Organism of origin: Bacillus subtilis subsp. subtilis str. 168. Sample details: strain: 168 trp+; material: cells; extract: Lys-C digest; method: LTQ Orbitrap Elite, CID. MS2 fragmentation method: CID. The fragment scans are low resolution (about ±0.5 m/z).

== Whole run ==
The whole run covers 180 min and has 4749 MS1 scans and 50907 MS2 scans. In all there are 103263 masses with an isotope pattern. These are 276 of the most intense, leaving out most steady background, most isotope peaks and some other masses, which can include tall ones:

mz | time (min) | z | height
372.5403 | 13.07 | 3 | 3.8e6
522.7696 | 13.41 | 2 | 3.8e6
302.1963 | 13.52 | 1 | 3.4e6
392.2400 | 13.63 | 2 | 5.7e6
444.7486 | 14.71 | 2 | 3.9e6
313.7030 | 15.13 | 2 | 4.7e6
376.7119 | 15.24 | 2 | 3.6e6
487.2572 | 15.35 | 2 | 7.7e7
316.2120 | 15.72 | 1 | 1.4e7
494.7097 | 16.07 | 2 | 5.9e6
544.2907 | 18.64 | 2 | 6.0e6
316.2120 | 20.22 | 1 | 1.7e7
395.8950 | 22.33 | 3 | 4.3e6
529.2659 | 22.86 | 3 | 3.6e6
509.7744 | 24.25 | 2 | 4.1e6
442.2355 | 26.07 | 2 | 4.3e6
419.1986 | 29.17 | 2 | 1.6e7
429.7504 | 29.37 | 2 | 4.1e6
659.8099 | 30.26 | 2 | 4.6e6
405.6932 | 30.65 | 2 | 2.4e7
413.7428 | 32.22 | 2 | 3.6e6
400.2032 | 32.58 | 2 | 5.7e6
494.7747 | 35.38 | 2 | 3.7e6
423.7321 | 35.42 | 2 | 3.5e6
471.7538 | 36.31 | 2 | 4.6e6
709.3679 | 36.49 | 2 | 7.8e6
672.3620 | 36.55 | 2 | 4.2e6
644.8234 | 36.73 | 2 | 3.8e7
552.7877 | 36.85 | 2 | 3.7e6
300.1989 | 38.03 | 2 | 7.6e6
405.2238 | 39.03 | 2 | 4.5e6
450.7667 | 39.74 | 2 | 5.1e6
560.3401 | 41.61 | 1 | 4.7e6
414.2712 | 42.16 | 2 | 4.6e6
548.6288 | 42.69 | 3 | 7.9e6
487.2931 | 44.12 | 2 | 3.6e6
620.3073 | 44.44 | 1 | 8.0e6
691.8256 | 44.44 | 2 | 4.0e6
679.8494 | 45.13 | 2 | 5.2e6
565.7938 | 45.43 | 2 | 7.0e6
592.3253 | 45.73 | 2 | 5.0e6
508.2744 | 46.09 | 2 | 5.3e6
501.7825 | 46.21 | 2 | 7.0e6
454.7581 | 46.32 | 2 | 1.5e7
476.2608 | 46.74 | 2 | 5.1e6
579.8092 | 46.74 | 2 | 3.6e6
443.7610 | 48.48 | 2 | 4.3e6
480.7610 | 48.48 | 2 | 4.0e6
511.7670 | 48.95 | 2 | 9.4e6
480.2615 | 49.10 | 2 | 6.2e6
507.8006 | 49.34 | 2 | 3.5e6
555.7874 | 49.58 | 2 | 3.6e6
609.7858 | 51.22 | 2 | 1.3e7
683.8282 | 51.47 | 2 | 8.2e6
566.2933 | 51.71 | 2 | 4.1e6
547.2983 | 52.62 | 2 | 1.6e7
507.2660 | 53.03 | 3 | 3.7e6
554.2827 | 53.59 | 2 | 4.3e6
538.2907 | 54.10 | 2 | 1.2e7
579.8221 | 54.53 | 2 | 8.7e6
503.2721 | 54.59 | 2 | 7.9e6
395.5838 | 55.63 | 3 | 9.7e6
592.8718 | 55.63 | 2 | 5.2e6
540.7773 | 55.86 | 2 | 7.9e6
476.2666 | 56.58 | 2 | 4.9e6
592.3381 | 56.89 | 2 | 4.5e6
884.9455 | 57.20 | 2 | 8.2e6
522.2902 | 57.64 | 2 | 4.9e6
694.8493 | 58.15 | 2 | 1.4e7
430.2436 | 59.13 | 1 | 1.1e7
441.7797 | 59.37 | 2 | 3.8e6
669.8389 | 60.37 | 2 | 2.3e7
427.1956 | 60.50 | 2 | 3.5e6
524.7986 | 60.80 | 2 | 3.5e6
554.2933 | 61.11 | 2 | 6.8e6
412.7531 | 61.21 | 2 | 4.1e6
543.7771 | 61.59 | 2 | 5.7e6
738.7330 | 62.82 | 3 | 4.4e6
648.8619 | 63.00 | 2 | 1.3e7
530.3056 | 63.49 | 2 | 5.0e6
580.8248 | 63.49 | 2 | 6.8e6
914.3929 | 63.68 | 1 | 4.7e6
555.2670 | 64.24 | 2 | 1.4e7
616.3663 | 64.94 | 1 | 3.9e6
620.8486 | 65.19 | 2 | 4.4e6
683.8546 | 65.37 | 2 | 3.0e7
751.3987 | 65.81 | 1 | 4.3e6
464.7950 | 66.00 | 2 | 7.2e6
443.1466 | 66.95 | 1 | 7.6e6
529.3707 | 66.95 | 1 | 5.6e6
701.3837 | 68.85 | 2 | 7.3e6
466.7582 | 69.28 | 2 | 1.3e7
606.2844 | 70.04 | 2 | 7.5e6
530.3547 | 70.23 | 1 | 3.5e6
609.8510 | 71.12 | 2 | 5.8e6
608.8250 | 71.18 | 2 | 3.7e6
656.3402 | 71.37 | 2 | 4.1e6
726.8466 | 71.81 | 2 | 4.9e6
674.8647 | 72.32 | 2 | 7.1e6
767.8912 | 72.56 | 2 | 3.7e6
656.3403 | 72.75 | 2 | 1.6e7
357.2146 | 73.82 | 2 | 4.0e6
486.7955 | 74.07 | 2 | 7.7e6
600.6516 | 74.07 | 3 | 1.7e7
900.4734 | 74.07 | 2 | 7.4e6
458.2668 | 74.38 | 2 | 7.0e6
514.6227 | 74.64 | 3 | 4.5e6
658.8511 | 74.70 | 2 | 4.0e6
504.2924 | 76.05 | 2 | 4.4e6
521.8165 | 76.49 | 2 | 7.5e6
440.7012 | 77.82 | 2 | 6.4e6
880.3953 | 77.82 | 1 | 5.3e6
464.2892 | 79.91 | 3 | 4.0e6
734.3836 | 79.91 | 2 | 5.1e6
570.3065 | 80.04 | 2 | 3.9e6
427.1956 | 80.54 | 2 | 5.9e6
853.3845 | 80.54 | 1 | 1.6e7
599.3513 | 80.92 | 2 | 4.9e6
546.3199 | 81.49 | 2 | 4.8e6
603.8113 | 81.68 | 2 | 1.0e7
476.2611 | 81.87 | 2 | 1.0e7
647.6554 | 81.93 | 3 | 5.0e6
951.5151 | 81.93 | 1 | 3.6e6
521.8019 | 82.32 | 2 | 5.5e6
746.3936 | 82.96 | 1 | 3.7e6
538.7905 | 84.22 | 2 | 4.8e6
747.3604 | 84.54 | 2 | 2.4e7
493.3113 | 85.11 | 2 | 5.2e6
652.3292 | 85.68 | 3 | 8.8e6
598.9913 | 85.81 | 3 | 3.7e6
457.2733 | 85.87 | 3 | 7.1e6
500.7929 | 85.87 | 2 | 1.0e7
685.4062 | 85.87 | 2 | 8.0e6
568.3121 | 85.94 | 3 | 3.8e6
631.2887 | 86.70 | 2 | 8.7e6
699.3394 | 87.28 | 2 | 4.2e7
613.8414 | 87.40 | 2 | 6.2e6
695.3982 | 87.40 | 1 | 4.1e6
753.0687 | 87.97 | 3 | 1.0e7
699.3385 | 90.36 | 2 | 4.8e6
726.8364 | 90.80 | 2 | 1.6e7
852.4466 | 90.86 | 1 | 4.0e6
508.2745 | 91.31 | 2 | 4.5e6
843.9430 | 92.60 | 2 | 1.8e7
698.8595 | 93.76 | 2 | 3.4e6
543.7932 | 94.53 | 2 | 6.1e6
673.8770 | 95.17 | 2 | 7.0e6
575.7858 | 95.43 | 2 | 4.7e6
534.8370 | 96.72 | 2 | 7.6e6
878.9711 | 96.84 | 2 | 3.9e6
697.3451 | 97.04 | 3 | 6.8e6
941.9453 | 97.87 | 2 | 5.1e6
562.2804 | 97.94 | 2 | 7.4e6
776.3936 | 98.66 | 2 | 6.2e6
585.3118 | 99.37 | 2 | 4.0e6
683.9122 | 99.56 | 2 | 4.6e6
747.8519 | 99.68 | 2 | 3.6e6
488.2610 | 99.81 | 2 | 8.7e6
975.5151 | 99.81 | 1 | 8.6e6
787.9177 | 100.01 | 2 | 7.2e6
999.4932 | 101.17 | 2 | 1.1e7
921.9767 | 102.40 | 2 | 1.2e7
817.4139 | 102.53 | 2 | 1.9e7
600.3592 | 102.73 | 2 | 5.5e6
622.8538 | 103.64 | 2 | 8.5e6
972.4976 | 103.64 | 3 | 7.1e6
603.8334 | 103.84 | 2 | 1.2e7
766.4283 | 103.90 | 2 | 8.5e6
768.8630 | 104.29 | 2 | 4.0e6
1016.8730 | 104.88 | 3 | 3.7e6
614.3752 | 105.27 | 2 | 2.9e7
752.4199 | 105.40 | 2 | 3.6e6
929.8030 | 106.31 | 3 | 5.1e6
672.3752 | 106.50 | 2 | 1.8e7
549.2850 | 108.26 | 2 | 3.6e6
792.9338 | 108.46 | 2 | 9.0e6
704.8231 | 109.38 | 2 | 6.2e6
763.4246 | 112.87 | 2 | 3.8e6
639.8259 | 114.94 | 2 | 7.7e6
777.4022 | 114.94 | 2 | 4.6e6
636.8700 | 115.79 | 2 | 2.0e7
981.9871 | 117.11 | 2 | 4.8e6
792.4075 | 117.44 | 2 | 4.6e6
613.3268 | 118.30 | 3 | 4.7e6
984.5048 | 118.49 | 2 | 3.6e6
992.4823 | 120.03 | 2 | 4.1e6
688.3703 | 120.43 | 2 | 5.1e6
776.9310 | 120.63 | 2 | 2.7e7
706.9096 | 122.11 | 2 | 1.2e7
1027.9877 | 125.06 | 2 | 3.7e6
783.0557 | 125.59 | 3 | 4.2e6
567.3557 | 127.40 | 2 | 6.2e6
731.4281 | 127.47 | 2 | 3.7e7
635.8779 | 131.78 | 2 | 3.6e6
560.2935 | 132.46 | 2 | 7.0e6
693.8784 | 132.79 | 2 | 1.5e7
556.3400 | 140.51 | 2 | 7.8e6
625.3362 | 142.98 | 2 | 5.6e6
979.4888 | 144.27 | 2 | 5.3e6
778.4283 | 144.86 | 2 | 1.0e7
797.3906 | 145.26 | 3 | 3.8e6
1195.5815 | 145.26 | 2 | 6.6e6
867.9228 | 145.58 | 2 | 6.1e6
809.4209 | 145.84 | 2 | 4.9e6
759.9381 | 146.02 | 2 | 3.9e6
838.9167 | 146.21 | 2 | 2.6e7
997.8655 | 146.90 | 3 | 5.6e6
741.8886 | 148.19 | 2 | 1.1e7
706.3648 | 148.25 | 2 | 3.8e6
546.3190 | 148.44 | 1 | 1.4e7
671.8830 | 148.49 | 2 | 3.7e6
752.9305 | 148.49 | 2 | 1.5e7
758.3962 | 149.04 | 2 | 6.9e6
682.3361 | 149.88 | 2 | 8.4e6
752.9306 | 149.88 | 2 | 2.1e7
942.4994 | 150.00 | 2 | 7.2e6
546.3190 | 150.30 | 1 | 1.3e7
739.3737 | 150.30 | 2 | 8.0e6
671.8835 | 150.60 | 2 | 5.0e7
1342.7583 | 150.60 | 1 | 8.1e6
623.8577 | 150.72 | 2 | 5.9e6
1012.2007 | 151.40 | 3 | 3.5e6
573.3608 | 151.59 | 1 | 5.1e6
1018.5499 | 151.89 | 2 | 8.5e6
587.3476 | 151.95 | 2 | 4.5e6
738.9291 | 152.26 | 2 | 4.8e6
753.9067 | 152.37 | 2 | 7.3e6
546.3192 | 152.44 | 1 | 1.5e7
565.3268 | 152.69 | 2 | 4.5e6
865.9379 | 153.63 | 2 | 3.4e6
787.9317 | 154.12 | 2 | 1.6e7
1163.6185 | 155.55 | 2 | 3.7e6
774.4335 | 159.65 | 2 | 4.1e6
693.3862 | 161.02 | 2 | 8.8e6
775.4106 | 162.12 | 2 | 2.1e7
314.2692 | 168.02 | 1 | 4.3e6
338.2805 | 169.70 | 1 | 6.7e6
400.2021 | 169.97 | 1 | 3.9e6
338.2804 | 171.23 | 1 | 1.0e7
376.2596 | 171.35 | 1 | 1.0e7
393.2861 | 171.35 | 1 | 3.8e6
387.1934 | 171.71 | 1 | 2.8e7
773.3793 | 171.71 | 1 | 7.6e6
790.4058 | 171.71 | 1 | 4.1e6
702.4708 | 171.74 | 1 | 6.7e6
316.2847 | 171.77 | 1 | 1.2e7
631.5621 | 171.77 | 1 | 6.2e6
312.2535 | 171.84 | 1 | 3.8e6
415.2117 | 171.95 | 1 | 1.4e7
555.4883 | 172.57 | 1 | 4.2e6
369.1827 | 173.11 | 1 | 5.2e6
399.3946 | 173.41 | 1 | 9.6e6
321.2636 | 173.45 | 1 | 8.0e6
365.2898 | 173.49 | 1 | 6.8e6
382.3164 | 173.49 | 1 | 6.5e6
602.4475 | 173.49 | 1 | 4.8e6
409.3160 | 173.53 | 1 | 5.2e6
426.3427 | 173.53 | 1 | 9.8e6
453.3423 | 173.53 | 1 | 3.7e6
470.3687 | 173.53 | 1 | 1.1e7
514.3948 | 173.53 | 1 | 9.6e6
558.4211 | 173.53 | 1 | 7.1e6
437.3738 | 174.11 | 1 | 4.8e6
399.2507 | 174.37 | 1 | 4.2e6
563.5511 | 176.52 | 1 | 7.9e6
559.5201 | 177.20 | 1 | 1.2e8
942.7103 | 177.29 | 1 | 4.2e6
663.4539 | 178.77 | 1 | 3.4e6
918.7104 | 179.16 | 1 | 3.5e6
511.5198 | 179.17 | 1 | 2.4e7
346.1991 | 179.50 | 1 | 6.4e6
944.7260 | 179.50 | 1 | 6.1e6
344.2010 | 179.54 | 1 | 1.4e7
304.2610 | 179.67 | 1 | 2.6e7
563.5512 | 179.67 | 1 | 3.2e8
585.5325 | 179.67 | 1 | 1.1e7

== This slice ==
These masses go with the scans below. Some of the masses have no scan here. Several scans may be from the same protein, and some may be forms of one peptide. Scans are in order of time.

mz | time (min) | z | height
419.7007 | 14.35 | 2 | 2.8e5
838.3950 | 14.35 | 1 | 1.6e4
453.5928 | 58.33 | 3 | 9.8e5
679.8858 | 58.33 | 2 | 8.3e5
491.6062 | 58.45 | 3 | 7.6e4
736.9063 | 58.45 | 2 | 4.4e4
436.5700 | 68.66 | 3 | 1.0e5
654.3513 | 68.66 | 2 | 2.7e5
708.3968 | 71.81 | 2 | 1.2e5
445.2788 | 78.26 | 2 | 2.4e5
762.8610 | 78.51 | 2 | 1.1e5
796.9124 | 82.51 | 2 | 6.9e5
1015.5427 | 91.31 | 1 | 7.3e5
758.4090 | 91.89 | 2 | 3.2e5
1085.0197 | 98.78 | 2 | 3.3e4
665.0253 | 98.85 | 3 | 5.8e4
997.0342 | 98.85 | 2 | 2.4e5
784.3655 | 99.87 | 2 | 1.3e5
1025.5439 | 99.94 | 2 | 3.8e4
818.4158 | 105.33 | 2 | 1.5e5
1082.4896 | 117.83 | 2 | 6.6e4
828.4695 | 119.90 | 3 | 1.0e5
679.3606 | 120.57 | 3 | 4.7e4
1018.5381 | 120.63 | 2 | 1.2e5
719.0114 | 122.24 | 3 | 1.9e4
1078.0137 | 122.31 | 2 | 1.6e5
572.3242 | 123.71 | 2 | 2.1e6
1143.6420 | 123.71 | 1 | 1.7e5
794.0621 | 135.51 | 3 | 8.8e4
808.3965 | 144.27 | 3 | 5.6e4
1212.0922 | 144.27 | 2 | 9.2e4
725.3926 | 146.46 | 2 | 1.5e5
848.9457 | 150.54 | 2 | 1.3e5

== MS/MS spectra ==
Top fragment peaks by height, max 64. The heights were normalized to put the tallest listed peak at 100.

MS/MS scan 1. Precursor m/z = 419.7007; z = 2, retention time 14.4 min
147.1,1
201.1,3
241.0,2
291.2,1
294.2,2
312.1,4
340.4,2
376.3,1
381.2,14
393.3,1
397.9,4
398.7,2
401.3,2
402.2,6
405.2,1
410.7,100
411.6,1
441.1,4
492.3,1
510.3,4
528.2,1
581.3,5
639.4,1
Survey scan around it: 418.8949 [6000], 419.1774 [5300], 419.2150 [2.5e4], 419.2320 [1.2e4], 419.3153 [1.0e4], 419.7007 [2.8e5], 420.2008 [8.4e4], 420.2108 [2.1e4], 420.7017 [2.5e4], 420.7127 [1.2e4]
Peaks accounted for: 147.1: y1+; 294.2: y2+; 381.2: y3+; 510.3: y4+; 581.3: y5+; 241.0: b2-NH3+; 312.1: b3-NH3+; 441.1: b4-NH3+; 410.7: precursor-H2O++
Match: QEAESFK
Confidence: 99%
Runners-up: -

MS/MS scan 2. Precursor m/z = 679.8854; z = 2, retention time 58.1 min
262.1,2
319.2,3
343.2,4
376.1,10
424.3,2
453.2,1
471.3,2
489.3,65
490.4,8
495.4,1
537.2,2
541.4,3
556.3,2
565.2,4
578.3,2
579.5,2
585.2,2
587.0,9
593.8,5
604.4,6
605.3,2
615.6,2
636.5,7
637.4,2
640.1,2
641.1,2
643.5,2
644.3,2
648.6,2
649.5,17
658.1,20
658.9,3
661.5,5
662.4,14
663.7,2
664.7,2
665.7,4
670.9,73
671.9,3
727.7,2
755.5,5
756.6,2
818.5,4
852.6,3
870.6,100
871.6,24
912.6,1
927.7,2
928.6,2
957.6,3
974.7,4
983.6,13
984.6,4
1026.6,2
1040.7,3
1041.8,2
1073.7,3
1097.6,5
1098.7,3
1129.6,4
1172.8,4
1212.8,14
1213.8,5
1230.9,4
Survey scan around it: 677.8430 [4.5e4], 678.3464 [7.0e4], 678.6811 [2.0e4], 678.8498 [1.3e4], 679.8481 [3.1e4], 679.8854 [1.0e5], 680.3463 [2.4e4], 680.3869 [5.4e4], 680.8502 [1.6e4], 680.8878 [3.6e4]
Peaks accounted for: 319.2: y3+; 376.1: y4+; 489.3: y5+; 604.4: y6+; 818.5: y8+; 1073.7: y10+; 1172.8: y11+; 587.0: y11++; 636.5: y12++; 541.4: b5+; 755.5: b7+; 870.6: b8+; 983.6: b9+; 1040.7: b10+; 1097.6: b11+; 1212.8: b12+; 471.3: y5-H2O+; 957.6: y9-NH3+; 852.6: b8-H2O+; 670.9: precursor-H2O++; 490.4: y5+ isotope; 605.3: y6+ isotope; 756.6: b7+ isotope; 871.6: b8+ isotope; 984.6: b9+ isotope; 1041.8: b10+ isotope; 1098.7: b11+ isotope; 1213.8: b12+ isotope
Match: SVVVRTLDIGGDK
Confidence: 99%
Runners-up: -

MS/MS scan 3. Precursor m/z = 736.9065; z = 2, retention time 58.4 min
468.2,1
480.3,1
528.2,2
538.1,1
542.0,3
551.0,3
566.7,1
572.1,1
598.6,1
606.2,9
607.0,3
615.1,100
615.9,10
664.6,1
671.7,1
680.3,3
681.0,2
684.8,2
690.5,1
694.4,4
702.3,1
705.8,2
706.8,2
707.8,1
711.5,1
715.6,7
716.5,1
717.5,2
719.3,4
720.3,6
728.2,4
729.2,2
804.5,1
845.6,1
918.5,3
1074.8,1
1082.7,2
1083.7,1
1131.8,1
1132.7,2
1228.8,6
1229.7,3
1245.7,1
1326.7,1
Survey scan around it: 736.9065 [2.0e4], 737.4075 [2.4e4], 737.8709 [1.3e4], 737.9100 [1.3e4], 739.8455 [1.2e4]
Peaks accounted for: 918.5: y8+; 1228.8: y12+; 615.1: y12++; 680.3: y13++; 606.2: y12-H2O++; 1229.7: y12+ isotope
Match: LMPGGVNSPVRAFK
Confidence: 95%
Runners-up: -

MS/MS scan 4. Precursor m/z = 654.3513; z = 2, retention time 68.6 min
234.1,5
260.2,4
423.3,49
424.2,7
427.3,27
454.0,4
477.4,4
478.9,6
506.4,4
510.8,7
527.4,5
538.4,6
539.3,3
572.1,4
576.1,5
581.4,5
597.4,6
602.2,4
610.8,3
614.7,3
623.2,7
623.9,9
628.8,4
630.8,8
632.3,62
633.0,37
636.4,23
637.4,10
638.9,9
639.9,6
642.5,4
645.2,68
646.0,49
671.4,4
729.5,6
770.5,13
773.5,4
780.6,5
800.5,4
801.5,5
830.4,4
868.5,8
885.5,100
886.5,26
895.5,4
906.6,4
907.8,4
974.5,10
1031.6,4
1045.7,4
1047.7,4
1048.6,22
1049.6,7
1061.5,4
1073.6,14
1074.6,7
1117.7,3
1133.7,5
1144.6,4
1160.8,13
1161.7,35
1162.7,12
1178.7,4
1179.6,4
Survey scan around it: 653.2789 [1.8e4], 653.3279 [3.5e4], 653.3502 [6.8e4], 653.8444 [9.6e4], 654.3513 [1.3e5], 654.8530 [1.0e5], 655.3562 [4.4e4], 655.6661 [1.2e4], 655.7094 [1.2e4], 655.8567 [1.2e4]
Peaks accounted for: 260.2: y2+; 423.3: y3+; 538.4: y4+; 906.6: y7+; 597.4: y10++; 671.4: b6+; 770.5: b7+; 885.5: b8+; 1048.6: b9+; 1161.7: b10+; 868.5: b8-NH3+; 1144.6: b10-NH3+; 645.2: precursor-H2O++; 424.2: y3+ isotope; 886.5: b8+ isotope; 1049.6: b9+ isotope; 1162.7: b10+ isotope
Match: NSAERLVDYLK
Confidence: 99%
Runners-up: -

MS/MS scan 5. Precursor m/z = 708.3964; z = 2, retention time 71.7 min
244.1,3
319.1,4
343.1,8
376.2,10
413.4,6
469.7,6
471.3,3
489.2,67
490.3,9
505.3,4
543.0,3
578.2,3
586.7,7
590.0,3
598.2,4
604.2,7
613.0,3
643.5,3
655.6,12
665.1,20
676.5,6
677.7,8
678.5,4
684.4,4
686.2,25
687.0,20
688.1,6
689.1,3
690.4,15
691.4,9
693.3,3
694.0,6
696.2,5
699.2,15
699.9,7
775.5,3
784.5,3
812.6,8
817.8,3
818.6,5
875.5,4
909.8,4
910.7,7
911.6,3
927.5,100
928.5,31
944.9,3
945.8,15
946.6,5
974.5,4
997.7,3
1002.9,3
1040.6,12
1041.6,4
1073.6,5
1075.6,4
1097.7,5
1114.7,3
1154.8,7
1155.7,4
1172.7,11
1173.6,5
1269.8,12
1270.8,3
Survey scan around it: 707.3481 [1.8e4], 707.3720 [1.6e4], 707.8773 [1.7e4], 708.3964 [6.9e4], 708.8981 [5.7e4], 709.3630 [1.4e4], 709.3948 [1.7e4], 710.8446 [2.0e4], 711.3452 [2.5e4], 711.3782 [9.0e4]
Against scan 2, this peptide measures about 57.02 Da heavier. The peaks in common include that scan's y3+, y4+, y5+, y6+, y8+, y10+ and y11+. Moved by the same mass: scan 2's b5+ to 598.2, b7+ to 812.6, b8+ to 927.5, b9+ to 1040.6, b10+ to 1097.7.
Peaks accounted for: 319.1: y3+; 376.2: y4+; 489.2: y5+; 604.2: y6+; 818.6: y8+; 974.5: y9+; 1073.6: y10+; 1172.7: y11+; 343.1: b3+; 598.2: b5+; 812.6: b7+; 927.5: b8+; 1040.6: b9+; 1097.7: b10+; 1269.8: b12+; 471.3: y5-H2O+; 910.7: b8-NH3+; 490.3: y5+ isotope; 911.6: b8-NH3+ isotope; 928.5: b8+ isotope; 1041.6: b9+ isotope; 1173.6: y11+ isotope; 1270.8: b12+ isotope
Match: (cam)-SVVVRTLDIGGDK
Confidence: 65%
Runners-up: another sequence or form, 35%

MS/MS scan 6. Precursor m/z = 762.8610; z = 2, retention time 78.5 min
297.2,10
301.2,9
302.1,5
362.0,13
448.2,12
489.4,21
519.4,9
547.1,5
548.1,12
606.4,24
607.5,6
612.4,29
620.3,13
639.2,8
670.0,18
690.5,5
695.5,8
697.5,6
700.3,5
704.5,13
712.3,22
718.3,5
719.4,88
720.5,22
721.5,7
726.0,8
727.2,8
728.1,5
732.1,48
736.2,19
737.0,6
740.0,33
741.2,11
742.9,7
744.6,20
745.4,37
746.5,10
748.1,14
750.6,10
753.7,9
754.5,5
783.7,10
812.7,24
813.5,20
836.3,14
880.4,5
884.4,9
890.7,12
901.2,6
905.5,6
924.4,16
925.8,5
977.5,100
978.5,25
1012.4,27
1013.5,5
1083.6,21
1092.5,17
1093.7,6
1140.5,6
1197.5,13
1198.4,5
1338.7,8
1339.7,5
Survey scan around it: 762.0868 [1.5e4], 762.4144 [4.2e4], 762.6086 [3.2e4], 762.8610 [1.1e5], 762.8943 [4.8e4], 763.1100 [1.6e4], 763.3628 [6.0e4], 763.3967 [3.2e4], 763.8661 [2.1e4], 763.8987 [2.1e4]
Peaks accounted for: 620.3: y5+; 880.4: y7+; 977.5: y8+; 1092.5: y9+; 547.1: y9++; 612.4: y10++; 1338.7: y11+; 670.0: y11++; 719.4: y12++; 548.1: b5+; 905.5: b8+; 489.4: y4+ or y8++; 753.7: precursor-H2O++; 978.5: y8+ isotope; 1093.7: y9+ isotope; 1339.7: y11+ isotope
Match: SVDMDPIFMERGK
Confidence: 99%
Runners-up: -

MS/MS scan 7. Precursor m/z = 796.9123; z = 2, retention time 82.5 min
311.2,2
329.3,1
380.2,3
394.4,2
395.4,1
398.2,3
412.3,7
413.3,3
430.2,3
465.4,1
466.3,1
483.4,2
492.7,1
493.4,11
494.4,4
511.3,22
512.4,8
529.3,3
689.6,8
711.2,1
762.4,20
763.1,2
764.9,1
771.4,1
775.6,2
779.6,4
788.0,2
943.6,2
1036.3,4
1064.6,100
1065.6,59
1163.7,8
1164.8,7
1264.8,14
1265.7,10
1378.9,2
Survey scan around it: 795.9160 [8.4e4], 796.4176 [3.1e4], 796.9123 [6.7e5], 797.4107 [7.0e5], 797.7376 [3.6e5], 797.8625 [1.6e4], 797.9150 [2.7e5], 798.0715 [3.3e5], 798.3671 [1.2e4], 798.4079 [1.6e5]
Peaks accounted for: 1064.6: y9+; 1163.7: y10+; 1264.8: y11+; 689.6: y12++; 329.3: b3+; 430.2: b4+; 529.3: b5+; 311.2: b3-H2O+; 412.3: b4-H2O+; 511.3: b5-H2O+; 788.0: precursor-H2O++; 1065.6: y9+ isotope; 1164.8: y10+ isotope; 1265.7: y11+ isotope
Match: NTITVPYNDLESVK
Confidence: 90%
Runners-up: -

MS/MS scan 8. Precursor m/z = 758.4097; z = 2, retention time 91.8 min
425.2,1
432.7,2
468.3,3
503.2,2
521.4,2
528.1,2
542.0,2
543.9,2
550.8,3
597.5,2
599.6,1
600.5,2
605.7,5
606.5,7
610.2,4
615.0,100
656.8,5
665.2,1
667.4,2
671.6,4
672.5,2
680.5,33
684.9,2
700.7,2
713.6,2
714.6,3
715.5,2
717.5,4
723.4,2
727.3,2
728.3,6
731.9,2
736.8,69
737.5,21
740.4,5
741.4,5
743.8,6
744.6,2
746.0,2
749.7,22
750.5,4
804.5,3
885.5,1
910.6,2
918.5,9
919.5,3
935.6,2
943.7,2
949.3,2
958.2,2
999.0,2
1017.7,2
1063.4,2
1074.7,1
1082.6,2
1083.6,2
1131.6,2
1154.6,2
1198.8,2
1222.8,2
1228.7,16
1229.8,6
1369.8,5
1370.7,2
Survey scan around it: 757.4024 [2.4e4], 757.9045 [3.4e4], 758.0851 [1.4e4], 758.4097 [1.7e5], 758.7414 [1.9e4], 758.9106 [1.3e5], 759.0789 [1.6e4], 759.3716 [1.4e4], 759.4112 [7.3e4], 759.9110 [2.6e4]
Relative to scan 3, the neutral mass is about 43.01 Da heavier. Shared peaks include that scan's y8+, y12+, y12++ and y13++.
Peaks accounted for: 521.4: y4+; 717.5: y6+; 804.5: y7+; 918.5: y8+; 1017.7: y9+; 1131.6: y11+; 1228.7: y12+; 615.0: y12++; 680.5: y13++; 1369.8: b13+; 749.7: precursor-H2O++; 919.5: y8+ isotope; 1229.8: y12+ isotope; 1370.7: b13+ isotope
Match: (carb)-LMPGGVNSPVRAFK
Confidence: 90%
Runners-up: -

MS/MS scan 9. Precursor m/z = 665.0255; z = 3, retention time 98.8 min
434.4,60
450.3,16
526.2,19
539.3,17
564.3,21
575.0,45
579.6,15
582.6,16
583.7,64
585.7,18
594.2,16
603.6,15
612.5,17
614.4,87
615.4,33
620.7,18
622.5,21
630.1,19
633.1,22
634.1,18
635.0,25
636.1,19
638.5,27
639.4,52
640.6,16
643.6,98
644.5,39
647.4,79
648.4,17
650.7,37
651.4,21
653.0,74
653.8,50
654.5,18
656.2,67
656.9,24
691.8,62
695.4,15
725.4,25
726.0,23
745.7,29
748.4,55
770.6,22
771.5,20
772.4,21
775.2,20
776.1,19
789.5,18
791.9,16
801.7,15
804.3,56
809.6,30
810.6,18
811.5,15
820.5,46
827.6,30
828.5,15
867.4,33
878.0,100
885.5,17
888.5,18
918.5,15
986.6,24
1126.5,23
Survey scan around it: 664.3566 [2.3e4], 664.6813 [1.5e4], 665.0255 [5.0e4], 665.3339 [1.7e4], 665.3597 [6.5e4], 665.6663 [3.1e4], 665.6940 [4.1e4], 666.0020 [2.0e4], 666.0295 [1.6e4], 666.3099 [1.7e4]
Peaks accounted for: 614.4: y6+; 770.6: y8+; 867.4: y9+; 434.4: y9++; 583.7: y12++; 725.4: y15++; 827.6: b10+; 1126.5: b13+; 612.5: b14++; 888.5: b20++; 695.4: y7-H2O+; 639.4: b8-H2O+; 526.2: b7-H2O+ or y11-H2O++; 615.4: y6+ isotope; 828.5: b10+ isotope
Match: AGSGVATLGLPDSPGVPEGIAK
Confidence: 90%
Runners-up: -

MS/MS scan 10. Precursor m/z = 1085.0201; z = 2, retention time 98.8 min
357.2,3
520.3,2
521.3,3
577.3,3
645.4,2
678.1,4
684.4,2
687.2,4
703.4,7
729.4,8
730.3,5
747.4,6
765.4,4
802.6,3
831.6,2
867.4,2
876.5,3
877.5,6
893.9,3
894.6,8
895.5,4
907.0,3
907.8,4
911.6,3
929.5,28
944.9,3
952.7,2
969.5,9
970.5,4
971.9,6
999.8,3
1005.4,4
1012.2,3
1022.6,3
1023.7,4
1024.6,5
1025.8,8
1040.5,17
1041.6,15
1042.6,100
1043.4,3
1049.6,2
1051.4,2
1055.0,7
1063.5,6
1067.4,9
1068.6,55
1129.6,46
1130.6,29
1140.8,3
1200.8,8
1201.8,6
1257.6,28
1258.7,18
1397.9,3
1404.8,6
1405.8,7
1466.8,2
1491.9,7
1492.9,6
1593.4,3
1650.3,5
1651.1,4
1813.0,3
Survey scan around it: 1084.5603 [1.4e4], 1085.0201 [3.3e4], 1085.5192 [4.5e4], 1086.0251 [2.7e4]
Peaks accounted for: 703.4: y6+; 802.6: y7+; 1129.6: y10+; 1200.8: y11+; 1257.6: y12+; 1404.8: y13+; 1491.9: y14+; 1813.0: y17+; 907.0: y17++; 357.2: b3+; 520.3: b4+; 577.3: b5+; 765.4: b7+; 969.5: b9+; 1040.5: b10+; 1466.8: b14+; 747.4: b7-H2O+; 894.6: b8-H2O+; 1022.6: b10-H2O+; 895.5: b8-H2O+ isotope; 970.5: b9+ isotope; 1130.6: y10+ isotope; 1201.8: y11+ isotope; 1258.7: y12+ isotope; 1405.8: y13+ isotope; 1492.9: y14+ isotope
Match: (cam)-VAEYGTSFGAPTEVENELAK
Confidence: 65%
Runners-up: VAE(cam)YGTSFGAPTEVENELAK, 5%; another sequence or form, 30%
These differ only in where the modification sits.

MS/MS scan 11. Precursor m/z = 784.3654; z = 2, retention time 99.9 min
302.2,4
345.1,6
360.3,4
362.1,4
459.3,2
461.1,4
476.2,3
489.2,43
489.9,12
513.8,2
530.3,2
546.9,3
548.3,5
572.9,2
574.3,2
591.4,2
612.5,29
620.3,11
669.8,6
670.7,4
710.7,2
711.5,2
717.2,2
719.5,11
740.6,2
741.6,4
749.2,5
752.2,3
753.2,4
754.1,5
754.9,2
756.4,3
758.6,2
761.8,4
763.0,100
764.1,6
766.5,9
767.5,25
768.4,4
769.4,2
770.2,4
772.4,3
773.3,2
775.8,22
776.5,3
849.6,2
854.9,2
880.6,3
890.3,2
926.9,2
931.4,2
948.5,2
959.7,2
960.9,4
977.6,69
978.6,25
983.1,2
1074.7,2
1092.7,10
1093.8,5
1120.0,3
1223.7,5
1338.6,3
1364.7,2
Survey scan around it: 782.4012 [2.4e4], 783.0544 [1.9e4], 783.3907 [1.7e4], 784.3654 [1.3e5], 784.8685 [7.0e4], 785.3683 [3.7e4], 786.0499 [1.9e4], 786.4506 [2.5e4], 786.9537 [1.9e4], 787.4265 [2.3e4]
Against scan 6, the neutral mass is about 43.01 Da heavier. Shared peaks include that scan's y5+, y7+, y8+, y9+, y9++, y10++, y11+ and y12++. Shifted by that mass: scan 6's b5+ to 591.4, b8+ to 948.5.
Peaks accounted for: 360.3: y3+; 489.2: y4+; 620.3: y5+; 767.5: y6+; 880.6: y7+; 977.6: y8+; 1092.7: y9+; 546.9: y9++; 1223.7: y10+; 612.5: y10++; 1338.6: y11+; 719.5: y12++; 345.1: b3+; 476.2: b4+; 591.4: b5+; 948.5: b8+; 1364.7: b11+; 959.7: y8-H2O+; 775.8: precursor-H2O++; 768.4: y6+ isotope; 978.6: y8+ isotope; 1093.8: y9+ isotope
Match: (carb)-SVDMDPIFMERGK
Confidence: 85%
Runners-up: another sequence or form, 15%

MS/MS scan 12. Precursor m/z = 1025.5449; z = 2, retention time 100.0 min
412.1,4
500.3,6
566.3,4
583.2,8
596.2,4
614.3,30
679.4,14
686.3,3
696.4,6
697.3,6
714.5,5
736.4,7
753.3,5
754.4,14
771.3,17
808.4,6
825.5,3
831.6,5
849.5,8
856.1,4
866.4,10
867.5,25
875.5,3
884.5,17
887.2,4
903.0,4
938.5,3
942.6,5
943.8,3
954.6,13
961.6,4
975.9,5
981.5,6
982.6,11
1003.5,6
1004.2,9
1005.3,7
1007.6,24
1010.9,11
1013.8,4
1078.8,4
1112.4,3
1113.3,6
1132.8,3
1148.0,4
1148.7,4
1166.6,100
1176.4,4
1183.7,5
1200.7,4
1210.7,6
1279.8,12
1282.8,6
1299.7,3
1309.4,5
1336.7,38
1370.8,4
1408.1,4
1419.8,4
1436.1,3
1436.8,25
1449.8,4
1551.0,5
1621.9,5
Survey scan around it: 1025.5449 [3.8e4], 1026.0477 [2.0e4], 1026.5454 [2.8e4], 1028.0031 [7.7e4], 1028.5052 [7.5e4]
Against scan 9, this peptide measures about 57.02 Da heavier. Recurring here: scan 9's y6+ and y9+. Shifted by that mass: scan 9's b10+ to 884.5, b13+ to 1183.7.
Peaks accounted for: 614.3: y6+; 867.5: y9+; 954.6: y10+; 1166.6: y12+; 1279.8: y13+; 1336.7: y14+; 1449.8: y15+; 1621.9: y17+; 961.6: y21++; 714.5: b8+; 771.3: b9+; 884.5: b10+; 981.5: b11+; 1183.7: b13+; 1436.8: b16+; 849.5: y9-H2O+; 583.2: b7-H2O+; 754.4: b9-NH3+; 866.4: b10-H2O+; 686.3: a8+
Match: (cam)-AGSGVATLGLPDSPGVPEGIAK
Confidence: 50%
Runners-up: another sequence or form, 50%

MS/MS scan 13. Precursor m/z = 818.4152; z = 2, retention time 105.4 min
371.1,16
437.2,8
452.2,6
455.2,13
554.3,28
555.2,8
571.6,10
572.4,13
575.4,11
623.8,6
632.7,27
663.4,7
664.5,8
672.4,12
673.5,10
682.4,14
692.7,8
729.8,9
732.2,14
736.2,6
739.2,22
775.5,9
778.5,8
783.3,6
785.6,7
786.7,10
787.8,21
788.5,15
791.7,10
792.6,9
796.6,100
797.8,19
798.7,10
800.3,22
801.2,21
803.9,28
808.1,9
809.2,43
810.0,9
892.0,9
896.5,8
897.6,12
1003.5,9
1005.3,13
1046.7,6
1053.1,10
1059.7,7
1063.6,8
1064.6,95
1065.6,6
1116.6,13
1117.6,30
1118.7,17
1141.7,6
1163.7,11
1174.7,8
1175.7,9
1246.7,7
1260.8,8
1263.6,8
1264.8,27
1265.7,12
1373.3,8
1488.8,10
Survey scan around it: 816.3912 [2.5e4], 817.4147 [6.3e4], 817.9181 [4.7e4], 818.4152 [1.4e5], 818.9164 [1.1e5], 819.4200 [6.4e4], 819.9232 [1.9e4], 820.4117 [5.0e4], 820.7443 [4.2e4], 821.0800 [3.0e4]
Peaks accounted for: 575.4: y5+; 1064.6: y9+; 1163.7: y10+; 1264.8: y11+; 572.4: b5+; 1174.7: b10+; 672.4: y6-H2O+; 1046.7: y9-H2O+; 1246.7: y11-H2O+; 623.8: y11-H2O++; 455.2: b4-H2O+; 554.3: b5-H2O+; 809.2: precursor-H2O++; 1065.6: y9+ isotope; 1265.7: y11+ isotope
Match: (carb)-NTITVPYNDLESVK
Confidence: 35%
Runners-up: another sequence or form, 65%

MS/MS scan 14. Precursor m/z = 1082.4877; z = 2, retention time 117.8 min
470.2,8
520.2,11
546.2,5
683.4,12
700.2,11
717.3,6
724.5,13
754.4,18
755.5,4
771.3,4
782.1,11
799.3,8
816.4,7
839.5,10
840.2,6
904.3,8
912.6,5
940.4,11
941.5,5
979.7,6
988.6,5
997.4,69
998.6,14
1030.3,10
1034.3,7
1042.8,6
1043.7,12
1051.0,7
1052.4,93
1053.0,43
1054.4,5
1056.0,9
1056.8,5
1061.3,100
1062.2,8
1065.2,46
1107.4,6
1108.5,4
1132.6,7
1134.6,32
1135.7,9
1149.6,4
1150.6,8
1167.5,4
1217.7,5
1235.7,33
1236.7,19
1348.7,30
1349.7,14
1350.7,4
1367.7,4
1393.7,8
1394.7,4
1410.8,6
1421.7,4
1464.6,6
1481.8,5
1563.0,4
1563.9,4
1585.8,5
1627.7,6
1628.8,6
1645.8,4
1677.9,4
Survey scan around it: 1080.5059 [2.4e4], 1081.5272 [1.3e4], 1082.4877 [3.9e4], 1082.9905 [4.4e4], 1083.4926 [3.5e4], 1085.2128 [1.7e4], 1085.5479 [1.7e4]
Peaks accounted for: 520.2: y6+; 683.4: y7+; 754.4: y8+; 940.4: y9+; 997.4: y10+; 1134.6: y11+; 1235.7: y12+; 1348.7: y13+; 724.5: y14++; 782.1: y15++; 1677.9: y16+; 839.5: y16++; 904.3: y17++; 717.3: b5+; 816.4: b6+; 1030.3: b8+; 1167.5: b9+; 1217.7: y12-H2O+; 470.2: b3-NH3+; 700.2: b5-NH3+; 799.3: b6-NH3+; 1149.6: b9-H2O+; 1150.6: b9-NH3+; 1393.7: b11-NH3+; 1464.6: b12-NH3+; 1627.7: b13-NH3+; 755.5: y8+ isotope; 941.5: y9+ isotope; 998.6: y10+ isotope; 1135.7: y11+ isotope; 1236.7: y12+ isotope; 1349.7: y13+ isotope; 1394.7: b11-NH3+ isotope; 1628.8: b13-NH3+ isotope
Match: (carb)-QWEDDVLTHGWAYGTGGTK
Confidence: 40%
Runners-up: another sequence or form, 60%

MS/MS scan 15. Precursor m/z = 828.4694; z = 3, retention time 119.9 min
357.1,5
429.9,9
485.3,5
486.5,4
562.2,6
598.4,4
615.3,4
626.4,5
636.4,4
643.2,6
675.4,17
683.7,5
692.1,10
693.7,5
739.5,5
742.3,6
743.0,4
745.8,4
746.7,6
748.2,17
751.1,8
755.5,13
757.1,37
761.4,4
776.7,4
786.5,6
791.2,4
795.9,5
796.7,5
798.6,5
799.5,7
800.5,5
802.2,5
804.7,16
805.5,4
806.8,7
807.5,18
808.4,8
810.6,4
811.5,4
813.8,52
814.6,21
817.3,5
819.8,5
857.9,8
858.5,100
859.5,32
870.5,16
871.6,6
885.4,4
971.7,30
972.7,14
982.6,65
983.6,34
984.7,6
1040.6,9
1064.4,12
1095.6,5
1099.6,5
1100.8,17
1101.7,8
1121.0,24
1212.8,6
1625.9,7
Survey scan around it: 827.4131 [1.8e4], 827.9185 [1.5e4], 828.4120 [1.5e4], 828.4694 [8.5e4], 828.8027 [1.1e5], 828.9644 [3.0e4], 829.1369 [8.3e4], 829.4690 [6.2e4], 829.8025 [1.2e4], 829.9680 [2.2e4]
Compared with scan 2, the neutral mass is about 1124.63 Da heavier. The peaks in common include that scan's b7+, b8+, b10+ and b12+.
Peaks accounted for: 485.3: y4+; 598.4: y5+; 761.4: y6+; 858.5: y7+; 429.9: y7++; 971.7: y8+; 1100.8: y9+; 636.4: y10++; 751.1: y13++; 807.5: y14++; 1099.6: y19++; 755.5: b7+; 870.5: b8+; 1040.6: b10+; 1212.8: b12+; 757.1: b14++; 1625.9: b15+; 813.8: b15++; 1064.4: b19++; 1121.0: b20++; 798.6: y14-H2O++; 748.2: b14-H2O++; 804.7: b15-H2O++; 859.5: y7+ isotope; 871.6: b8+ isotope; 972.7: y8+ isotope; 1101.7: y9+ isotope
Match: SVVVRTLDIGGDK(carb)ELPYLQLPK
Confidence: 90%
Runners-up: -

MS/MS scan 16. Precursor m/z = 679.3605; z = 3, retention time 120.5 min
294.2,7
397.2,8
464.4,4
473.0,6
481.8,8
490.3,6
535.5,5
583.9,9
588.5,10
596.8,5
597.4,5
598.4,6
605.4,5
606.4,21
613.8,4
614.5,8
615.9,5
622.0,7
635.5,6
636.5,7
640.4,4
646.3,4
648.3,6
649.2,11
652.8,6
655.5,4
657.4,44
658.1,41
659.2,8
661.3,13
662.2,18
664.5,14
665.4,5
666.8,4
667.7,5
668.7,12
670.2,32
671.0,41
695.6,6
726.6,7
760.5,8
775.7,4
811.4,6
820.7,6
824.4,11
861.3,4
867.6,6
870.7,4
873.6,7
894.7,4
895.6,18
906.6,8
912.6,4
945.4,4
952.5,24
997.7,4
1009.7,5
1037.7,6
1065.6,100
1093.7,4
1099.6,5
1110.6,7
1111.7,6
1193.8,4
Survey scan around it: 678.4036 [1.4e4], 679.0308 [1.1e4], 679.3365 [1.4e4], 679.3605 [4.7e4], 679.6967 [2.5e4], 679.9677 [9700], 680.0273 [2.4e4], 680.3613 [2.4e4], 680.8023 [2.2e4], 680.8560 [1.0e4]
Peaks accounted for: 614.5: y6+; 867.6: y9+; 535.5: y11++; 583.9: y12++; 640.4: y13++; 668.7: y14++; 811.4: y17++; 662.2: b15++; 760.5: b17++; 952.5: y21-H2O++; 397.2: b5-H2O+
Match: (carb)-AGSGVATLGLPDSPGVPEGIAK
Confidence: 25%
Runners-up: another sequence or form, 75%

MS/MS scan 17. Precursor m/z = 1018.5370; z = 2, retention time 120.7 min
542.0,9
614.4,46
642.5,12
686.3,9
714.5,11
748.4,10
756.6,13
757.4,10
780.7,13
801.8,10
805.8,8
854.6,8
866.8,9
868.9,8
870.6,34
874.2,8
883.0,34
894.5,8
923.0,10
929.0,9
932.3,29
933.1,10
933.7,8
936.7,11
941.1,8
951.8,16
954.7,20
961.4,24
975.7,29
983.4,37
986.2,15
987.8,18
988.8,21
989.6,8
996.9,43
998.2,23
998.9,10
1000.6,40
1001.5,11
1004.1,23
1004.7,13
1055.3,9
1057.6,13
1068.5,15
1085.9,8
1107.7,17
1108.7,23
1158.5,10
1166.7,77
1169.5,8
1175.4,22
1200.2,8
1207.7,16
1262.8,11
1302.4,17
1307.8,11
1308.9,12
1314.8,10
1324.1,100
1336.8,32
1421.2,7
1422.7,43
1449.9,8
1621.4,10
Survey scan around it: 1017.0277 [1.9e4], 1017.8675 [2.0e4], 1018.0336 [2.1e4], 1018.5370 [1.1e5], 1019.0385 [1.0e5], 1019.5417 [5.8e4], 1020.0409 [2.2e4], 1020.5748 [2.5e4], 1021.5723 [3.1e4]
Relative to scan 9, the neutral mass is about 43.00 Da heavier. Recurring here: that scan's y6+. Moved by the same mass: that scan's b10+ to 870.6, b13+ to 1169.5.
Peaks accounted for: 614.4: y6+; 954.7: y10+; 1166.7: y12+; 1336.8: y14+; 1449.9: y15+; 933.1: y20++; 870.6: b10+; 1169.5: b13+; 1422.7: b16+; 1262.8: y13-NH3+
Match: (carb)-AGSGVATLGLPDSPGVPEGIAK
Confidence: 90%
Runners-up: -

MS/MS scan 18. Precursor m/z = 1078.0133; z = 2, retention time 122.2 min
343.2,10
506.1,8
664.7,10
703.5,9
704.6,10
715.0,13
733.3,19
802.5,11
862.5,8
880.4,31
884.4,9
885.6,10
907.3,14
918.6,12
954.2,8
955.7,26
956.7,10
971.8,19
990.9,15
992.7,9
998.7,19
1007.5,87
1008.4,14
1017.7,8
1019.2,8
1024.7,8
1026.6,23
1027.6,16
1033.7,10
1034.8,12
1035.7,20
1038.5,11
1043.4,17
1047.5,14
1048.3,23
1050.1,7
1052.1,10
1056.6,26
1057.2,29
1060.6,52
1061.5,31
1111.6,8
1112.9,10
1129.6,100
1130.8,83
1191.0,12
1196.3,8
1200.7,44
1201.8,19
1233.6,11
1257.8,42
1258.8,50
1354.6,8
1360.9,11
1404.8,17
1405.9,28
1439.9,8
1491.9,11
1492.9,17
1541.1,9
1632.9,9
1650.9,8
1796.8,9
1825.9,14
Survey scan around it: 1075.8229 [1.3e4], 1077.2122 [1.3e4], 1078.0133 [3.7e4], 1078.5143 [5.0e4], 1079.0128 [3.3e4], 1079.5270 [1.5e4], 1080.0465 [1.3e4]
Peaks accounted for: 703.5: y6+; 802.5: y7+; 1129.6: y10+; 1200.7: y11+; 1257.8: y12+; 1404.8: y13+; 1491.9: y14+; 907.3: y17++; 971.8: y18++; 1007.5: y19++; 343.2: b3+; 955.7: b9+; 1026.6: b10+; 1111.6: y10-H2O+; 1632.9: y16-NH3+; 880.4: b8-H2O+; 1796.8: a17+; 956.7: b9+ isotope; 1027.6: b10+ isotope; 1130.8: y10+ isotope; 1201.8: y11+ isotope
Match: (carb)-VAEYGTSFGAPTEVENELAK
Confidence: 85%
Runners-up: another sequence or form, 15%

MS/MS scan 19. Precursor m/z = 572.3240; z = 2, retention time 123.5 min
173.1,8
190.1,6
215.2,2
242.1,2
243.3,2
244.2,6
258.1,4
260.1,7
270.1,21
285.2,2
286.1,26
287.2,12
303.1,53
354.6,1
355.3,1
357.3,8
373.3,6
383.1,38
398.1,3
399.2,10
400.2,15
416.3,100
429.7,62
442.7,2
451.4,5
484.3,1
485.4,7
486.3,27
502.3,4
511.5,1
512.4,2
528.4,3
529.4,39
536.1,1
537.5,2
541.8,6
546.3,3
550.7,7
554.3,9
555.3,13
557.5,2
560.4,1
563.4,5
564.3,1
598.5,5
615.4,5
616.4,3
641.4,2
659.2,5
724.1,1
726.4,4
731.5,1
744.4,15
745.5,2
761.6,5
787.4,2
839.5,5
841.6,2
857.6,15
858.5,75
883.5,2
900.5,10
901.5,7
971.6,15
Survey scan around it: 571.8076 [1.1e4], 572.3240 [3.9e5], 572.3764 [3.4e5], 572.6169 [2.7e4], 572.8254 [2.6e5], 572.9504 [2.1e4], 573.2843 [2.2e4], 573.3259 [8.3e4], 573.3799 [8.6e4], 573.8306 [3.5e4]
Compared with scan 15, the neutral mass is about 1339.75 Da lighter. Recurring here: scan 15's y4+, y5+, y7+, y7++ and y8+. Moved by the same mass: that scan's b15+ to 286.1 (b2+ here).
Peaks accounted for: 244.2: y2+; 357.3: y3+; 485.4: y4+; 598.5: y5+; 858.5: y7+; 429.7: y7++; 971.6: y8+; 486.3: y8++; 173.1: b1+; 286.1: b2+; 383.1: b3+; 546.3: b4+; 659.2: b5+; 787.4: b6+; 900.5: b7+; 744.4: y6-NH3+; 528.4: b4-H2O+; 641.4: b5-H2O+; 258.1: a2+; 563.4: precursor-H2O++; 745.5: y6-NH3+ isotope
Match: (carb)-ELPYLQLPK
Confidence: 90%
Runners-up: -

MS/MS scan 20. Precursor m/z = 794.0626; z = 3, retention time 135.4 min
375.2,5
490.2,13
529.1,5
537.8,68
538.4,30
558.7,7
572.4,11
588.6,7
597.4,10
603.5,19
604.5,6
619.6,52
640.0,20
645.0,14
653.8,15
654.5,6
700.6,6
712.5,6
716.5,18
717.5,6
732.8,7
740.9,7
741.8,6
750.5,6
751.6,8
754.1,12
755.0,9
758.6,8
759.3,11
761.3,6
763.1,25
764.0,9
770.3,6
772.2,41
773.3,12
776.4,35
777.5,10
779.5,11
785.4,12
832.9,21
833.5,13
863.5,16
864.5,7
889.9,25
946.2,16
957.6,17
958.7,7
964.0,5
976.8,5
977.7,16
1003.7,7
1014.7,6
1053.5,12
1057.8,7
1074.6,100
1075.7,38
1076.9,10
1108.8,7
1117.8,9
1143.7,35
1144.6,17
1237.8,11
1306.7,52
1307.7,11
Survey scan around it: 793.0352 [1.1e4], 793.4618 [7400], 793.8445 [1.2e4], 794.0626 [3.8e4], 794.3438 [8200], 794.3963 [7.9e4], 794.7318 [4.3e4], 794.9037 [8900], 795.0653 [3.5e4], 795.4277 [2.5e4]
Peaks accounted for: 375.2: y3+; 490.2: y4+; 603.5: y5+; 716.5: y6+; 863.5: y7+; 977.7: y8+; 1074.6: y9+; 537.8: y9++; 1237.8: y10+; 619.6: y10++; 712.5: y12++; 976.8: y16++; 957.6: b8+; 1014.7: b9+; 1143.7: b10+; 572.4: b10++; 1306.7: b11+; 653.8: b11++; 759.3: b13++; 832.9: b14++; 889.9: b15++; 946.2: b16++; 1003.7: b17++; 1117.8: b19++; 776.4: b7-H2O+; 645.0: b11-H2O++; 1108.8: b19-H2O++; 604.5: y5+ isotope; 717.5: y6+ isotope; 777.5: b7-H2O+ isotope; 864.5: y7+ isotope; 958.7: b8+ isotope; 1075.7: y9+ isotope; 1144.6: b10+ isotope; 1307.7: b11+ isotope
Match: DITVHDLYGEYPNFIIDVEK
Confidence: 99%
Runners-up: -

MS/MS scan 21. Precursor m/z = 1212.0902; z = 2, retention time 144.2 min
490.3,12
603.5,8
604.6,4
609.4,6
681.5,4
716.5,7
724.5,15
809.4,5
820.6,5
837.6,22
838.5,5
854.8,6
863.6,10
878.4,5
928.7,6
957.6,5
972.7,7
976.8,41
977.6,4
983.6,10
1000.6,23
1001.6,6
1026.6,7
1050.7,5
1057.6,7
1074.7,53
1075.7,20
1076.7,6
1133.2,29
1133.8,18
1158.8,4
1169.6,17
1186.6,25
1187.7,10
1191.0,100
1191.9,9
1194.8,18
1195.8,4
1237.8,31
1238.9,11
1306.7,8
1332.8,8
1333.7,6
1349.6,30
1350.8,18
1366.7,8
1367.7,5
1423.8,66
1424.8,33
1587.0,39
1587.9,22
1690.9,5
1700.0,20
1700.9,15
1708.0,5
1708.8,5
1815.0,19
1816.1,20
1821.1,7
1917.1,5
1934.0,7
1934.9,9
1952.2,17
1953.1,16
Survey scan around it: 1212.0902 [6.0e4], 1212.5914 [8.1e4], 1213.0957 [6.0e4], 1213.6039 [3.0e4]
Compared with scan 20, the neutral mass is about 43.00 Da heavier. The peaks in common include scan 20's y4+, y5+, y6+, y7+, y9+, y10+ and y16++. Shifted by that mass: that scan's b8+ to 1000.6, b9+ to 1057.6, b10+ to 1186.6, b11+ to 1349.6.
Peaks accounted for: 490.3: y4+; 603.5: y5+; 716.5: y6+; 863.6: y7+; 1074.7: y9+; 1237.8: y10+; 1366.7: y11+; 1423.8: y12+; 1587.0: y13+; 1700.0: y14+; 1815.0: y15+; 1952.2: y16+; 976.8: y16++; 1133.2: y19++; 609.4: b5+; 724.5: b6+; 837.6: b7+; 1000.6: b8+; 1057.6: b9+; 1186.6: b10+; 1349.6: b11+; 1708.0: b14+; 1821.1: b15+; 820.6: b7-NH3+; 983.6: b8-NH3+; 1690.9: b14-NH3+; 1917.1: b16-NH3+; 972.7: a8+; 1158.8: a10+; 604.6: y5+ isotope; 838.5: b7+ isotope; 1001.6: b8+ isotope; 1075.7: y9+ isotope; 1187.7: b10+ isotope; 1238.9: y10+ isotope; 1350.8: b11+ isotope; 1367.7: y11+ isotope; 1424.8: y12+ isotope; 1587.9: y13+ isotope; 1700.9: y14+ isotope; 1708.8: b14+ isotope; 1816.1: y15+ isotope; 1953.1: y16+ isotope
Match: (carb)-DITVHDLYGEYPNFIIDVEK
Confidence: 75%
Runners-up: another sequence or form, 25%

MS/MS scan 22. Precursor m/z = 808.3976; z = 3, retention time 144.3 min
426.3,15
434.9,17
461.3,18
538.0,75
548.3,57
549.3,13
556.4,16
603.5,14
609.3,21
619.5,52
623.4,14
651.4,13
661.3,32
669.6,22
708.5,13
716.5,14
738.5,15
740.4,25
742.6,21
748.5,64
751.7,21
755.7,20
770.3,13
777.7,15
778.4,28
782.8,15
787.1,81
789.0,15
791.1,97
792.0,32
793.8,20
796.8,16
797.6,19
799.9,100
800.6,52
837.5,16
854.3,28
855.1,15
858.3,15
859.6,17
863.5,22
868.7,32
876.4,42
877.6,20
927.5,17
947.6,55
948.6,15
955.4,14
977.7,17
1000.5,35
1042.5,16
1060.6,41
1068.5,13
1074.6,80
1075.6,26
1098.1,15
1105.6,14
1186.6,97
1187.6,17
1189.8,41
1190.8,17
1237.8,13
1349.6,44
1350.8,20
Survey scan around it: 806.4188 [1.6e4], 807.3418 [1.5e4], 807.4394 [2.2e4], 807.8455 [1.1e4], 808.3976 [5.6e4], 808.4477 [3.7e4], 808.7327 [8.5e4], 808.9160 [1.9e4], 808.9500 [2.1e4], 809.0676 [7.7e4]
Peaks accounted for: nothing assigned
Match: not identified

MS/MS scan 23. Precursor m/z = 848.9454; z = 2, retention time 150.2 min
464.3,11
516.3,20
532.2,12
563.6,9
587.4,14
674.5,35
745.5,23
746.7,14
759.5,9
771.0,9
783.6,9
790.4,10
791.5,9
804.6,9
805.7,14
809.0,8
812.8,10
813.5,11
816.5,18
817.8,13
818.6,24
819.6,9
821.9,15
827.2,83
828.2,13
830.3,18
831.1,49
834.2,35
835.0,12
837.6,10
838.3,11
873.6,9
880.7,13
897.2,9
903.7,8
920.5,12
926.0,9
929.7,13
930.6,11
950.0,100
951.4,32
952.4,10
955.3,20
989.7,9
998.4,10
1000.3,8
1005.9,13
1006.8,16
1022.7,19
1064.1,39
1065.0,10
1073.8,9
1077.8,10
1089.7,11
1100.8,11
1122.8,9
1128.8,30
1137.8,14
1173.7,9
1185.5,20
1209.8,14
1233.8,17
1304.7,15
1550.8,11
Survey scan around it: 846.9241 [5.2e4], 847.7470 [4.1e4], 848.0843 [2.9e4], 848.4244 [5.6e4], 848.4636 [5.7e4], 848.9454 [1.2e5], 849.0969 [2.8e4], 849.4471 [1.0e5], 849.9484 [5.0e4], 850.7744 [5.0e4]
Peaks accounted for: 464.3: y4+; 563.6: y5+; 920.5: y8+; 1122.8: y10+; 1209.8: y11+; 771.0: y14++; 1233.8: b11+; 1304.7: b12+; 1550.8: b14+; 759.5: b7-H2O+
Match: (carb)-ILSMSTTEEVVAFVK
Confidence: 40%
Runners-up: another sequence or form, 60%

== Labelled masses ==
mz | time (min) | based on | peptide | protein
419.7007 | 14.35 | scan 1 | QEAESFK | ptsI
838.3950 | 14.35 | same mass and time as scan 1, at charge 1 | QEAESFK | ptsI
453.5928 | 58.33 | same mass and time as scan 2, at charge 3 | SVVVRTLDIGGDK | ptsI
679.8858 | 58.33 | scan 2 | SVVVRTLDIGGDK | ptsI
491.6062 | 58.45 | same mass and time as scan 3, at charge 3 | LMPGGVNSPVRAFK | hemL
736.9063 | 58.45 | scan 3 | LMPGGVNSPVRAFK | hemL
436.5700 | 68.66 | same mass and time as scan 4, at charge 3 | NSAERLVDYLK | yrkL
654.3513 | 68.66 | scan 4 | NSAERLVDYLK | yrkL
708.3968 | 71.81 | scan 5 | (cam)-SVVVRTLDIGGDK (uncertain) | ptsI, if the peptide is right
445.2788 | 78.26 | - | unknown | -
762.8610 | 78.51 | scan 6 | SVDMDPIFMERGK | hemL
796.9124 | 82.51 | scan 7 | NTITVPYNDLESVK | hemL
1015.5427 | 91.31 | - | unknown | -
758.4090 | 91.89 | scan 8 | (carb)-LMPGGVNSPVRAFK | hemL
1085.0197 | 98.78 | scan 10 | (cam)-VAEYGTSFGAPTEVENELAK (uncertain) | hemL, if the peptide is right
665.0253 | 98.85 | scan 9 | AGSGVATLGLPDSPGVPEGIAK | hemL
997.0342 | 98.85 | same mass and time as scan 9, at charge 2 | AGSGVATLGLPDSPGVPEGIAK | hemL
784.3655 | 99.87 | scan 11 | (carb)-SVDMDPIFMERGK | hemL
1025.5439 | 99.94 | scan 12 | (cam)-AGSGVATLGLPDSPGVPEGIAK (uncertain) | hemL, if the peptide is right
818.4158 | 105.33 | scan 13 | (carb)-NTITVPYNDLESVK (only a guess) | hemL, if the peptide is right
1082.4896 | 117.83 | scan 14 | (carb)-QWEDDVLTHGWAYGTGGTK (only a guess) | yrkL, if the peptide is right
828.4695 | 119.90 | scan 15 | SVVVRTLDIGGDK(carb)ELPYLQLPK | ptsI
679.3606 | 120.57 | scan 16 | (carb)-AGSGVATLGLPDSPGVPEGIAK (only a guess) | hemL, if the peptide is right
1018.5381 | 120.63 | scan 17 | (carb)-AGSGVATLGLPDSPGVPEGIAK | hemL
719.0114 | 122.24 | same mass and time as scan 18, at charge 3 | (carb)-VAEYGTSFGAPTEVENELAK | hemL
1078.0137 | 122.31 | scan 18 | (carb)-VAEYGTSFGAPTEVENELAK | hemL
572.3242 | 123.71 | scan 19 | (carb)-ELPYLQLPK | ptsI
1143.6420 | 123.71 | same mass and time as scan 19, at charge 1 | (carb)-ELPYLQLPK | ptsI
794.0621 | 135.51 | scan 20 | DITVHDLYGEYPNFIIDVEK | yrkL
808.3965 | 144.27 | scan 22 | unknown | -
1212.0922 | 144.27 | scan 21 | (carb)-DITVHDLYGEYPNFIIDVEK (uncertain) | yrkL, if the peptide is right
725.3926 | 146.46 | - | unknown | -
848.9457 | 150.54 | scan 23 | (carb)-ILSMSTTEEVVAFVK (only a guess) | ptsI, if the peptide is right

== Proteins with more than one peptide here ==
- Scans 1, 2, 15 and 19: 4 peptides of Phosphoenolpyruvate-protein phosphotransferase (ptsI, P08838). These scans cover residues 328-349 and 543-549 of its 570 residues. Scans 5 and 23 may belong here too.
- Scans 3, 6, 7, 8, 9, 11, 17 and 18: 5 peptides of Glutamate-1-semialdehyde 2,1-aminomutase (hemL, P30949). These scans cover residues 17-43, 81-100 and 156-191 of its 430 residues. Scans 10, 12, 13 and 16 may belong here too.
- Scans 4 and 20: 2 peptides of Uncharacterized NAD(P)H oxidoreductase YrkL (yrkL, P54439). These scans cover residues 30-49 and 161-171 of its 174 residues. Scans 14 and 21 may belong here too.